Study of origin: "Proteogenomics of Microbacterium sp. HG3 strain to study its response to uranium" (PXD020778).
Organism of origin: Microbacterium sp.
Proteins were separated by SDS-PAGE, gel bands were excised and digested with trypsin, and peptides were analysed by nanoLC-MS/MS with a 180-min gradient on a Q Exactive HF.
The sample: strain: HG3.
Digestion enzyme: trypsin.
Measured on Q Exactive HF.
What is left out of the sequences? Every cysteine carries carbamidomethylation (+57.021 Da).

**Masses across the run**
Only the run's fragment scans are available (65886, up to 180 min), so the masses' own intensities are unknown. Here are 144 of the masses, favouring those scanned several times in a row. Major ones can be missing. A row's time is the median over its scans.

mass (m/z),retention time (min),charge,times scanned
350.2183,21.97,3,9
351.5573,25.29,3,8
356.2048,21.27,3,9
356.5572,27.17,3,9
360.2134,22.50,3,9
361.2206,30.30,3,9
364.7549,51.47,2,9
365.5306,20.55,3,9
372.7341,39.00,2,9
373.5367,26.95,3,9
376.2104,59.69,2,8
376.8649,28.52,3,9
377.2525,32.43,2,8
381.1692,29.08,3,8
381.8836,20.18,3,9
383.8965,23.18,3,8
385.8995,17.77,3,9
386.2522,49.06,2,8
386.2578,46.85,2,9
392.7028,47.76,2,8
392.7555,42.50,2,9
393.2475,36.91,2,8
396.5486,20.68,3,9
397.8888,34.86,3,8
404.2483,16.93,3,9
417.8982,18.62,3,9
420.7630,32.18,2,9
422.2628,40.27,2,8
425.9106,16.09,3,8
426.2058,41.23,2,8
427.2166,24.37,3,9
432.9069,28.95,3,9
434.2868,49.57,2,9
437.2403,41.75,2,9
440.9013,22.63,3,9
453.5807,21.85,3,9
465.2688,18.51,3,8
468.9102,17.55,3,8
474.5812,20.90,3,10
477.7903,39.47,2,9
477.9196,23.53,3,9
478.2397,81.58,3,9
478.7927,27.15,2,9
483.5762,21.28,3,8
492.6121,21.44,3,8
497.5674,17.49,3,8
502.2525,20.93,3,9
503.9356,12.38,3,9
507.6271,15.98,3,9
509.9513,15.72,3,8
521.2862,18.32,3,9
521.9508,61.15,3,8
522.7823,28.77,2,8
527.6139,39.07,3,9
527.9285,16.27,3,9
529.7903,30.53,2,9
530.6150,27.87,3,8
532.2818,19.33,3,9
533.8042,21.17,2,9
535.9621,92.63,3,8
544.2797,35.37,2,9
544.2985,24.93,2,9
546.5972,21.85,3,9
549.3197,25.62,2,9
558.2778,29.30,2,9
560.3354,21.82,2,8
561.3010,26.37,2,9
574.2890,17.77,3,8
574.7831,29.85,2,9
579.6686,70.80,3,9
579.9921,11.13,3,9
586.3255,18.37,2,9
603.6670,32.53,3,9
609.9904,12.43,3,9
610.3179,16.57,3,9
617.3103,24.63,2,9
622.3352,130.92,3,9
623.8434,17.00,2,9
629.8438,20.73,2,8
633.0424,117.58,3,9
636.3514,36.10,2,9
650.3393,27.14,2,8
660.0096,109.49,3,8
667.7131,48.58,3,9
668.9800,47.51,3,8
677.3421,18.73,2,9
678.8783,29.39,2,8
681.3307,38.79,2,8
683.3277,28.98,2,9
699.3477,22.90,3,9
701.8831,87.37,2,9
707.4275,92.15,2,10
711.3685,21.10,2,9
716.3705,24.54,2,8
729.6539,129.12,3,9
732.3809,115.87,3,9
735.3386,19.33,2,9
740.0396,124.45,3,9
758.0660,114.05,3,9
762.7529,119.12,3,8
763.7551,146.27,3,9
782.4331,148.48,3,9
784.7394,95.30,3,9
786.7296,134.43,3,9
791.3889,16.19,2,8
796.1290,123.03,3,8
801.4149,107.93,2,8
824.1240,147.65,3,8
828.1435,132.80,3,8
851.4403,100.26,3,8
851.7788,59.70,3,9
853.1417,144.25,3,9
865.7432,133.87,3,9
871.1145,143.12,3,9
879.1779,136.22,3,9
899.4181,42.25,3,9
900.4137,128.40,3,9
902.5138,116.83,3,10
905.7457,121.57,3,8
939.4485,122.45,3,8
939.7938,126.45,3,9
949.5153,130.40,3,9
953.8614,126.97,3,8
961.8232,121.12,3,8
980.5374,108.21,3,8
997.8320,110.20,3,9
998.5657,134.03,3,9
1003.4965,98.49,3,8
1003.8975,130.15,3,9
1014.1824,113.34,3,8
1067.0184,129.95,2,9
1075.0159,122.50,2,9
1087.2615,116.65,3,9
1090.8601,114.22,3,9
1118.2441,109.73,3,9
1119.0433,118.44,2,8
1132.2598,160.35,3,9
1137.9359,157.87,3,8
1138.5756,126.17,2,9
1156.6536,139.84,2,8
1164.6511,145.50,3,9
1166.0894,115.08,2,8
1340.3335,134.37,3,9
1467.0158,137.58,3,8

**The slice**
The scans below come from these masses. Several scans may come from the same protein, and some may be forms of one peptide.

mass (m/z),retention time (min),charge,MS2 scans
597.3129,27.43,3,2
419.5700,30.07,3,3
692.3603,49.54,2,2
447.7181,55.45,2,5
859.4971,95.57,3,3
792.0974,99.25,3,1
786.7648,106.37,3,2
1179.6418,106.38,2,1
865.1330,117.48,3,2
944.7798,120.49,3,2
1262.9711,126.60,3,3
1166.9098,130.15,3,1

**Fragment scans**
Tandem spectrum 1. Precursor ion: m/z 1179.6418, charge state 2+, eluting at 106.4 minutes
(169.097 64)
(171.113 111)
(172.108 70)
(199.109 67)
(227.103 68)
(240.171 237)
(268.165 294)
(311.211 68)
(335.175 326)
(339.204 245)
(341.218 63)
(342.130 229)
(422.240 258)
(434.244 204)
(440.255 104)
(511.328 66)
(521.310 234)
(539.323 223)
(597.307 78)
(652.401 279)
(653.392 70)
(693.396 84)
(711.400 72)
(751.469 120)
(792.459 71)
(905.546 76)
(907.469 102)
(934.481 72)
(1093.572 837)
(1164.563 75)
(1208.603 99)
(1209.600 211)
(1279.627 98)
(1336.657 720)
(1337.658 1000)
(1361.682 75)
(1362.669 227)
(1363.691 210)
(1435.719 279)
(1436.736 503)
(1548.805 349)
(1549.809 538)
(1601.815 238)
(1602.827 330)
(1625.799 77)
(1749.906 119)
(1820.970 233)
Peak annotations: 171.11 (b2), 268.17 (internal PGI), 335.18 (y3), 339.20 (internal PGIA), 341.22 (internal LVGA), 434.24 (y4), 511.33 (a6), 521.31 (b6-18), 539.32 (b6), 597.31 (y5), 693.40 (b8-18), 711.40 (b8), 792.46 (b9-18), 905.55 (b10-18), 907.47 (y8-18), 1093.57 (y10), 1208.60 (y11), 1279.63 (y12), 1336.66 (y13), 1337.66 (y13 13C), 1435.72 (y14), 1548.81 (y15), 1549.81 (y15 13C)
Sequence: GITPGIATVLVGADPASQLYVGMK
Reliability: near certain

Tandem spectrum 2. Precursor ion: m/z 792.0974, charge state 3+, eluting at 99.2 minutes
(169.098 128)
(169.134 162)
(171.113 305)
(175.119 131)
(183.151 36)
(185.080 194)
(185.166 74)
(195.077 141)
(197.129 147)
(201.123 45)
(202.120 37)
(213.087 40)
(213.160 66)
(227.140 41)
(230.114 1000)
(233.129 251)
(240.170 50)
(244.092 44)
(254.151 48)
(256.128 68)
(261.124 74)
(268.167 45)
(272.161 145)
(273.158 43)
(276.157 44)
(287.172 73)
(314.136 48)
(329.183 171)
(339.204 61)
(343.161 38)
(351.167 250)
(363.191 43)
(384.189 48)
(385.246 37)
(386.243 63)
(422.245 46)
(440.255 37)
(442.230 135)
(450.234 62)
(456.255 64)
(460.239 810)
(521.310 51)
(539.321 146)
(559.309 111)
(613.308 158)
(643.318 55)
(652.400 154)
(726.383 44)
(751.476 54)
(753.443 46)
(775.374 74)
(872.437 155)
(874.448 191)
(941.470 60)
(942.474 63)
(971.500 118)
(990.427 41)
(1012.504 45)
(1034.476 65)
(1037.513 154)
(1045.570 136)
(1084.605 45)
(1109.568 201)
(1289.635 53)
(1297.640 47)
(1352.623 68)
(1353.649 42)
Relative to scan 1, the neutral mass is about 16.00 Da heavier. The peaks in common include that scan's b2 and b6. Shifted by that mass: scan 1's y3 to 351.17, y4 to 450.23, y5 to 613.31, y10 to 1109.57.
Peak annotations: 171.11 (b2), 244.09 (internal GAD), 254.15 (b3-18), 256.13 (internal TPG), 268.17 (internal PGI), 272.16 (b3), 287.17 (y3-64), 329.18 (internal SQL), 339.20 (internal PGIA), 343.16 (internal VGAD), 351.17 (y3), 384.19 (internal PASQ), 385.25 (internal IATV), 450.23 (y4), 521.31 (b6-18), 539.32 (b6), 613.31 (y5), 726.38 (y6), 874.45 (y17-17^2+), 941.47 (y8), 942.47 (y8 13C), 1012.50 (y9), 1045.57 (y10-64), 1109.57 (y10)
Sequence: GITPGIATVLVGADPASQLYVGM(+15.99)K
Reliability: very likely

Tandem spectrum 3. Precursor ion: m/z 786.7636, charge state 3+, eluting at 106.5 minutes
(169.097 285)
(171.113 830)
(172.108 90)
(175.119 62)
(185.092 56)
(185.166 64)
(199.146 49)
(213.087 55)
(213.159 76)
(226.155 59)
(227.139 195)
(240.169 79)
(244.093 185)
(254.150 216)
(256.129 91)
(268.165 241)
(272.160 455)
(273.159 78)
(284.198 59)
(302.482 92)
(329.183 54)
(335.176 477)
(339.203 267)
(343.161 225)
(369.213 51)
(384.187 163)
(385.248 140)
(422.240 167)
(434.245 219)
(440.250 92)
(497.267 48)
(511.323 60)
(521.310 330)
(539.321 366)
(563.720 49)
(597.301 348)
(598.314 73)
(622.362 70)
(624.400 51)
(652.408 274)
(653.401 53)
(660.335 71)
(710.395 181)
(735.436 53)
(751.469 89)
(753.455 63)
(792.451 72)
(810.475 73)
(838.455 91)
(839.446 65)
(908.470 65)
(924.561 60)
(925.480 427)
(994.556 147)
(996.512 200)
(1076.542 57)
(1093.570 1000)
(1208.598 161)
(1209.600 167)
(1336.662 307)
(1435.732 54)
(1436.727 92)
The same neutral mass as scan 1, in a different charge state and at about the same time. Recurring here: scan 1's b6, y3, y4, y5, y10, y11, y13 and y14.
Peak annotations: 169.10 (internal PA), 171.11 (b2), 185.09 (internal DP-28), 185.17 (internal VL-28), 213.09 (internal DP), 213.16 (internal VL), 244.09 (internal GAD), 254.15 (b3-18), 256.13 (internal TPG), 268.17 (internal PGI), 272.16 (b3), 329.18 (internal SQL), 335.18 (y3), 339.20 (internal PGIA), 343.16 (internal VGAD), 369.21 (b4), 384.19 (internal PASQ), 385.25 (internal IATV), 434.25 (y4), 440.25 (internal PGIAT), 511.32 (a6), 521.31 (b6-18), 539.32 (b6), 597.30 (y5), 660.34 (internal PASQLY), 710.40 (y6), 792.45 (b9-18), 810.48 (b9), 838.46 (y7), 908.47 (y8-17), 925.48 (y8), 996.51 (y9), 1076.54 (y10-17), 1093.57 (y10), 1208.60 (y11), 1209.60 (y11 13C), 1336.66 (y13), 1435.73 (y14), 1436.73 (y14 13C)
Sequence: GITPGIATVLVGADPASQLYVGMK
Reliability: near certain

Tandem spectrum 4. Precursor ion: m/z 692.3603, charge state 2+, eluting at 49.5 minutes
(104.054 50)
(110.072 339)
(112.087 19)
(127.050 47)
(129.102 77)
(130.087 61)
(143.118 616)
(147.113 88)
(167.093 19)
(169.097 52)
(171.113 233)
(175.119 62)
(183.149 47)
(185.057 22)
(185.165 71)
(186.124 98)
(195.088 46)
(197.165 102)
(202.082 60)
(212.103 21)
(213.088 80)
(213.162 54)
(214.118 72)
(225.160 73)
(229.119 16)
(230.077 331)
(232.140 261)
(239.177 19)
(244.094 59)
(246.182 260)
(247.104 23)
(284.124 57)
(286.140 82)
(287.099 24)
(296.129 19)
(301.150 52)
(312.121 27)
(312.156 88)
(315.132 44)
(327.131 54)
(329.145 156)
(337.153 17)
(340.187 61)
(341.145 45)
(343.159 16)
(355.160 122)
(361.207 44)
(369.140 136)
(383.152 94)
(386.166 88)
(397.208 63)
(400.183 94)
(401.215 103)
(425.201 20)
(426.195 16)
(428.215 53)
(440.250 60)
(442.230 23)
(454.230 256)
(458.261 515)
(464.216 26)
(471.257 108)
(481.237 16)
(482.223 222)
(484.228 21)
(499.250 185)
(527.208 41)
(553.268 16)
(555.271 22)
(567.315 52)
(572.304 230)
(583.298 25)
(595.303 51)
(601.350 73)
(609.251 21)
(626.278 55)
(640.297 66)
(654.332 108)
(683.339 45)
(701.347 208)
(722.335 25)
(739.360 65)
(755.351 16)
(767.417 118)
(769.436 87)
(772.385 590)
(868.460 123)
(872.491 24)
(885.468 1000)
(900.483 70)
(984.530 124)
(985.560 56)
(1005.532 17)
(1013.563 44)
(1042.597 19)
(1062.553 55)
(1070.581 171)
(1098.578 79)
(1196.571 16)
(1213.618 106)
Peak annotations: 129.10 (y1-18), 130.09 (y1-17), 143.12 (a2), 147.11 (y1), 171.11 (b2), 185.17 (internal VL-28), 186.12 (internal NV-28), 202.08 (internal DN-28), 212.10 (internal NP), 213.09 (internal PD), 213.16 (internal VL), 214.12 (internal NV), 229.12 (internal ID), 230.08 (internal DN), 244.09 (internal EN), 246.18 (y2), 286.14 (b3), 312.16 (internal PDV), 315.13 (internal AEN), 327.13 (internal NPD), 329.15 (internal DNV), 341.15 (internal ENP), 343.16 (internal IDN), 361.21 (y3), 383.15 (b4-17), 400.18 (b4), 428.22 (internal LAEN), 440.25 (y4-18), 442.23 (internal IDNV), 458.26 (y4), 471.26 (a5), 481.24 (b5-18), 482.22 (b5-17), 499.25 (b5), 572.30 (y5), 595.30 (b6-17), 683.34 (y6-18), 701.35 (y6), 755.35 (y7-17), 772.39 (y7), 885.47 (y8), 984.53 (y9), 1098.58 (y10), 1196.57 (y11-17)
Sequence: GIDNVLAENPDVK
Reliability: near certain

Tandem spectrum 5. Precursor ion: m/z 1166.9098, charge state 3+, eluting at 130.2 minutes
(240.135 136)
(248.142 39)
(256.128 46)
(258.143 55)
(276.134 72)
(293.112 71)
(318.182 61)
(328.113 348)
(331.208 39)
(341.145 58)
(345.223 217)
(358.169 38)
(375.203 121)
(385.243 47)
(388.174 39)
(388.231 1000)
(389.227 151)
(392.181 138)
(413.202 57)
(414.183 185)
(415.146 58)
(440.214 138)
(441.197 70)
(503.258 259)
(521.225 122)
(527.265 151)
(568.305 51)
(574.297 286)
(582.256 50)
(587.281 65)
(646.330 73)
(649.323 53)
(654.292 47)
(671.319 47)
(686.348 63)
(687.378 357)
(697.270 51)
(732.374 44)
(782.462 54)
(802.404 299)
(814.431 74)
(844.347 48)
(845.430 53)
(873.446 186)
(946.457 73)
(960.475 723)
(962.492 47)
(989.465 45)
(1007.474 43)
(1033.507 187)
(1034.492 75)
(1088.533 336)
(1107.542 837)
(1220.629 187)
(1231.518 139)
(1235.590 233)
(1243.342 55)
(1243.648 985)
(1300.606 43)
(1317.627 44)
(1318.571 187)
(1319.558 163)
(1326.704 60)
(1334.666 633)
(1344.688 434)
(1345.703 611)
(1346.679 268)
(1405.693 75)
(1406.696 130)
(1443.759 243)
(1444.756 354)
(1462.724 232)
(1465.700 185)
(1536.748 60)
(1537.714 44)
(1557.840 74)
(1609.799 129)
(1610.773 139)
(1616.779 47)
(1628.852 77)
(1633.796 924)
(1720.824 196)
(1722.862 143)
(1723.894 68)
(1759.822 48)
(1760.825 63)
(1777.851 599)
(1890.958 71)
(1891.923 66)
Peak annotations: 345.22 (y3), 582.26 (b5), 646.33 (y5), 697.27 (b6), 814.43 (y15^2+), 844.35 (b7), 845.43 (y7), 946.46 (y8), 1033.51 (y9), 1231.52 (b11), 1243.65 (y11), 1318.57 (b12), 1326.70 (y12-18), 1344.69 (y12), 1345.70 (y12 13C), 1443.76 (y13), 1444.76 (y13 13C)
Sequence: DTHDLDFTTNASPDDILAIVTPISTAQWDIGR
Reliability: very likely
Probable co-eluting peptide: DLYEKPENVFVAGFIGSPAMNLFSADLADGGVR (3+), giving 331.21 (y3), 388.23 (y4), 392.18 (b3), 503.26 (y5), 521.23 (b4), 574.30 (y6), 649.32 (b5), 687.38 (y7), 802.40 (y8), 873.45 (y9), 960.48 (y10), 1088.53 (b9), 1107.54 (y11), 1220.63 (y12), 1235.59 (b10), 1334.67 (b11), 1405.69 (b12), 1462.72 (b13), 1536.75 (y15), 1609.80 (b14), 1633.80 (y16), 1720.82 (y17), 1777.85 (y18)

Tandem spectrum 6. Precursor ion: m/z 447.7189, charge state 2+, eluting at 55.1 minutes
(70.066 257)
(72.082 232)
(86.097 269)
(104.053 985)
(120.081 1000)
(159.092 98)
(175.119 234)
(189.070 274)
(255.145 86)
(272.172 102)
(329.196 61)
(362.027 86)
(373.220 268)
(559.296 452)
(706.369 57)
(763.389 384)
Peak annotations: 70.07 (Imm-P), 104.05 (Imm-M), 120.08 (Imm-F), 159.09 (Imm-W), 175.12 (y1), 189.07 (b2), 255.15 (y2-17), 272.17 (y2), 373.22 (y3), 559.30 (y4), 706.37 (y5), 763.39 (y6)
Sequence: MGFWTPR
Reliability: near certain

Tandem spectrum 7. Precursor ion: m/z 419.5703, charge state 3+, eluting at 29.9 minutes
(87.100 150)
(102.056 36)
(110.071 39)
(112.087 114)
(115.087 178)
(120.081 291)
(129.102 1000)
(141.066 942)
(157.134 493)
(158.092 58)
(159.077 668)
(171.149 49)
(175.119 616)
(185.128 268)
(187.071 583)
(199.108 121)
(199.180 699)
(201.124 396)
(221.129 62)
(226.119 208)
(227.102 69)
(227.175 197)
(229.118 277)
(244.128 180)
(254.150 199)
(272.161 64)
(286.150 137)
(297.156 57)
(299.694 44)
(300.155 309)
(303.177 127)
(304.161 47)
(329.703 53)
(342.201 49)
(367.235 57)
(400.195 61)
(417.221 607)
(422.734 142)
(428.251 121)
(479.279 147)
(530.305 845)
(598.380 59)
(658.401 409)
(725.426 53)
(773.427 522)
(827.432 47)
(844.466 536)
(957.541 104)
Peak annotations: 112.09 (Imm-R-17), 157.13 (internal LA-28), 158.09 (y1-17), 159.08 (a2), 175.12 (y1), 185.13 (internal LA), 187.07 (b2), 199.18 (internal LL-28), 201.12 (internal DL-28), 227.18 (internal LL), 229.12 (internal DL), 244.13 (internal DK), 272.16 (a3), 286.15 (y2-17), 300.16 (b3), 303.18 (y2), 329.70 (y5^2+), 342.20 (internal DLL), 400.20 (y3-17), 417.22 (y3), 422.73 (y7^2+), 428.25 (internal LADK), 479.28 (y8^2+), 530.31 (y4), 658.40 (y5), 773.43 (y6), 827.43 (y7-17), 844.47 (y7), 957.54 (y8)
Sequence: ADLLADKLNQR
Reliability: near certain

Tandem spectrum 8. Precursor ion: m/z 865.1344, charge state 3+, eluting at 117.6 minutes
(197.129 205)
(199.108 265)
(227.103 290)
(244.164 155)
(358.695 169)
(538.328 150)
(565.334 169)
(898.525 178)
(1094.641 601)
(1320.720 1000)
Peak annotations: 197.13 (internal PV), 199.11 (b2), 227.10 (internal PE), 244.16 (y2), 565.33 (b6), 898.53 (y8), 1094.64 (y10), 1320.72 (y12)
Sequence: PTAPVVLESMTFPEPVIEVAIEPK
Reliability: very likely

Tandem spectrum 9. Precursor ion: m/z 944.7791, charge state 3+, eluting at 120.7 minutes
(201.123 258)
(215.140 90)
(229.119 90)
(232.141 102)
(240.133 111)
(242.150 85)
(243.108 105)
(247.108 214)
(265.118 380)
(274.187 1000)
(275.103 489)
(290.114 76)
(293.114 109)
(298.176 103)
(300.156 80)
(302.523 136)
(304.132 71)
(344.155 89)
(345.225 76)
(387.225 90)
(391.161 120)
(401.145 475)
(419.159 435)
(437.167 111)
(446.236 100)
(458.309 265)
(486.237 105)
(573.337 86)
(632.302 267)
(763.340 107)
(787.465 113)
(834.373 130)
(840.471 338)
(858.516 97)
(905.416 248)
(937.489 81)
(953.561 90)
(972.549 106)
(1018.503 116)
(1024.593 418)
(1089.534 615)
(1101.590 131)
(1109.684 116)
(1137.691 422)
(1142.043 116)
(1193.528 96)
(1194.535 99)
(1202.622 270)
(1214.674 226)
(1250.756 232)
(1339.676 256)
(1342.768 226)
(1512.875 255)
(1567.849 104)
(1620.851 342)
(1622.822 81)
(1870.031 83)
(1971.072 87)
Peak annotations: nothing assigned
Sequence: none found

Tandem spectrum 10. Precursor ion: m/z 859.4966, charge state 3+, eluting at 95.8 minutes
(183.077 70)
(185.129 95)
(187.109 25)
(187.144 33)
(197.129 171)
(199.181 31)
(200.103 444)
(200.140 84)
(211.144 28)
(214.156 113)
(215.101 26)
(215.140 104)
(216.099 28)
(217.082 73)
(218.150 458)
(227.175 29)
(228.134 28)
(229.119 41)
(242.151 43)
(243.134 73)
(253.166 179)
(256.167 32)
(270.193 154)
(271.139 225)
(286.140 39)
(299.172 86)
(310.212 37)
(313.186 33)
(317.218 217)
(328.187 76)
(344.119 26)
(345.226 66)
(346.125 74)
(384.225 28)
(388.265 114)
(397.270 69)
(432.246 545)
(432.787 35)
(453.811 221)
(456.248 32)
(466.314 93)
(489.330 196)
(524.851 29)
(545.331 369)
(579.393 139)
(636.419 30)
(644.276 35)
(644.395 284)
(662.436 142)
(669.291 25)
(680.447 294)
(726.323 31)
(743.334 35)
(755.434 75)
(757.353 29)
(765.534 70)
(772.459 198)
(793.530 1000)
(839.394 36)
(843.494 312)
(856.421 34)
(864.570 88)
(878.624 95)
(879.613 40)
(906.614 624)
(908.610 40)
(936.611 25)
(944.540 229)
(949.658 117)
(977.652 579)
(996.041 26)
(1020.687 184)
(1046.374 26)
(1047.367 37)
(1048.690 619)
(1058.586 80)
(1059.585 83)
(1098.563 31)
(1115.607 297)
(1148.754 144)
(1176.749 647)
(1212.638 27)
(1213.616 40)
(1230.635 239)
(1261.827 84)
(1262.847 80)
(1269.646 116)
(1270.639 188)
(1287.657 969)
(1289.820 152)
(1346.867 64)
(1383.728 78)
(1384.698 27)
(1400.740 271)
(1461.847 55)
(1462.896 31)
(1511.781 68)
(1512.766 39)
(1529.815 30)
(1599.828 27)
Peak annotations: 185.13 (internal LA), 187.11 (internal DV-28), 187.14 (internal LT-28), 197.13 (internal PV), 199.18 (internal LL-28), 200.10 (internal AQ), 200.14 (y2-18), 214.16 (internal QL-28), 215.10 (internal DV), 215.14 (internal LT), 216.10 (internal NT), 218.15 (y2), 227.18 (internal LL), 228.13 (internal QV), 229.12 (internal ID), 242.15 (internal QL), 253.17 (b2-17), 256.17 (internal LAA), 270.19 (b2), 271.14 (internal AAQ), 286.14 (internal LGD), 299.17 (internal QLG), 310.21 (internal PVL), 313.19 (internal AQL), 317.22 (y3), 328.19 (internal VID), 344.12 (internal GDGN), 384.23 (internal LAAQ), 388.27 (b7-18^2+), 397.27 (b7^2+), 432.25 (y4), 453.81 (b8^2+), 456.25 (internal QVID), 466.31 (b4), 489.33 (b9^2+), 524.85 (b10^2+), 545.33 (y5), 579.39 (b5), 636.42 (b12-18^2+), 644.40 (y6), 662.44 (b6-18), 680.45 (b6), 755.43 (y7-17), 765.53 (a7), 772.46 (y7), 793.53 (b7), 843.49 (y8), 878.62 (a8), 906.61 (b8), 944.54 (y9), 949.66 (a9), 977.65 (b9), 1048.69 (b10), 1058.59 (y10), 1059.59 (y10 13C), 1115.61 (y11), 1148.75 (a11), 1176.75 (b11), 1213.62 (y12-17), 1230.64 (y12), 1269.65 (y13-18), 1270.64 (y13-17), 1287.66 (y13), 1400.74 (y14), 1511.78 (y15-17), 1599.83 (y16)
Sequence: IRPVLTLLAAQLGDGNTAQVIDVAK
Reliability: near certain

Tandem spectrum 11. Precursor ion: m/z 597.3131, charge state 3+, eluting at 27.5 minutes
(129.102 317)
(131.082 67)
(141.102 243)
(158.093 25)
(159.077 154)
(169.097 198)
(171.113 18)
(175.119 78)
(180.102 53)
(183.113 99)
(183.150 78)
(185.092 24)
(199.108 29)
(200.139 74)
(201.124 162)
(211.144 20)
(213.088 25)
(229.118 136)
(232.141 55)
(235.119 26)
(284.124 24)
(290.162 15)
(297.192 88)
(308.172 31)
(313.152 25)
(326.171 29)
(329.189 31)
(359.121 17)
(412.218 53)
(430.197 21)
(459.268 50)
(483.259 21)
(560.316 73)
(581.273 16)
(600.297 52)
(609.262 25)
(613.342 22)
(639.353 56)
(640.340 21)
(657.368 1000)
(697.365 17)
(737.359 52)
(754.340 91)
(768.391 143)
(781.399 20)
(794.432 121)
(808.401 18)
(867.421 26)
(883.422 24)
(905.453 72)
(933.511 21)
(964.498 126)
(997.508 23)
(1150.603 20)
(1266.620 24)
Peak annotations: 141.10 (internal PA-28), 158.09 (y1-17), 169.10 (internal PA), 171.11 (internal GL), 175.12 (y1), 185.09 (internal DP-28), 199.11 (internal PT), 200.14 (internal AK), 201.12 (a2), 213.09 (internal DP), 229.12 (b2), 232.14 (y2), 235.12 (internal HP), 284.12 (internal DPA), 297.19 (internal PAK), 308.17 (internal GLH), 313.15 (internal PTN), 326.17 (b3), 329.19 (y6^2+), 359.12 (internal DADG), 412.22 (internal DPAK), 430.20 (internal KDAD), 459.27 (y4), 483.26 (internal PAKDA), 560.32 (y5), 639.35 (y6-18), 640.34 (b6), 657.37 (y6), 697.37 (y13^2+), 781.40 (y15^2+), 794.43 (y7), 808.40 (b16^2+), 883.42 (b9), 1150.60 (y11)
Sequence: IDPAKDADGLHPTNLGR
Reliability: near certain

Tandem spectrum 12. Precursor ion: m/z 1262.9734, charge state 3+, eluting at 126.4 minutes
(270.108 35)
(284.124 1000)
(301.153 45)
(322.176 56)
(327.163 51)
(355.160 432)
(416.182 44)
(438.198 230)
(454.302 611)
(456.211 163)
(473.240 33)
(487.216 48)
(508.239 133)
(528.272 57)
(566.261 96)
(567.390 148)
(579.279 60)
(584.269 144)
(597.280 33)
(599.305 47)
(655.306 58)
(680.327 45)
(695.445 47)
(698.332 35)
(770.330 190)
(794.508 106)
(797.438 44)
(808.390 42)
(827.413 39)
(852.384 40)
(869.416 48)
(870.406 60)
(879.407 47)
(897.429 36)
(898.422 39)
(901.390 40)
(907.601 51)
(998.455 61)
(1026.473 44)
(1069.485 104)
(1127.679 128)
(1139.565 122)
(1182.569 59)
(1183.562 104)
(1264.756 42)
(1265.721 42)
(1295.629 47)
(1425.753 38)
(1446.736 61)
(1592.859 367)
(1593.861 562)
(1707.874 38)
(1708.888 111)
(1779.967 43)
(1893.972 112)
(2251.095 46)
Peak annotations: 284.12 (internal PAD), 301.15 (internal ATQ), 322.18 (b3-18), 355.16 (internal PADA), 454.30 (y4), 456.21 (internal PADAT), 508.24 (b5-18), 567.39 (y5), 579.28 (b6-18), 584.27 (internal PADATQ), 597.28 (b6), 680.33 (b7-18), 695.45 (y6), 698.33 (b7), 794.51 (y7), 808.39 (b8-18), 879.41 (b9-18), 897.43 (b9), 907.60 (y8), 1127.68 (y10), 1264.76 (y11), 1592.86 (y14), 1593.86 (y14 13C), 1707.87 (y15)
Sequence: ELPADATQADVEALIDELNADPACHGYIVQLPLPK
Reliability: very likely

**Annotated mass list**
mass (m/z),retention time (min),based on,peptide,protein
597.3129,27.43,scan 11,IDPAKDADGLHPTNLGR,Bifunctional methylenetetrahydrofolate dehydrogenase/methenyltetrahydrofolate cyclohydrolase (A0ACD4B923)
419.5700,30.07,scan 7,ADLLADKLNQR,-
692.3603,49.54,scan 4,GIDNVLAENPDVK,-
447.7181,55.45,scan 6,MGFWTPR,-
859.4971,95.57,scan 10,IRPVLTLLAAQLGDGNTAQVIDVAK,-
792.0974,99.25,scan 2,GITPGIATVLVGADPASQLYVGM(+15.99)K,Bifunctional methylenetetrahydrofolate dehydrogenase/methenyltetrahydrofolate cyclohydrolase (A0ACD4B923)
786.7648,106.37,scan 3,GITPGIATVLVGADPASQLYVGMK,Bifunctional methylenetetrahydrofolate dehydrogenase/methenyltetrahydrofolate cyclohydrolase (A0ACD4B923)
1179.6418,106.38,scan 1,GITPGIATVLVGADPASQLYVGMK,Bifunctional methylenetetrahydrofolate dehydrogenase/methenyltetrahydrofolate cyclohydrolase (A0ACD4B923)
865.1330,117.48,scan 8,PTAPVVLESMTFPEPVIEVAIEPK,-
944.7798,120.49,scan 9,unassigned,-
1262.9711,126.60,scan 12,ELPADATQADVEALIDELNADPACHGYIVQLPLPK,Bifunctional methylenetetrahydrofolate dehydrogenase/methenyltetrahydrofolate cyclohydrolase (A0ACD4B923)
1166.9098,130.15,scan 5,DTHDLDFTTNASPDDILAIVTPISTAQWDIGR,-

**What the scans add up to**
- Scans 1, 2, 3, 11 and 12: 3 peptides of Bifunctional methylenetetrahydrofolate dehydrogenase/methenyltetrahydrofolate cyclohydrolase (NMQ05_05630, A0ACD4B923, Microbacterium maritypicum). These scans cover residues 30-53, 68-102 and 113-129 of its 292 residues.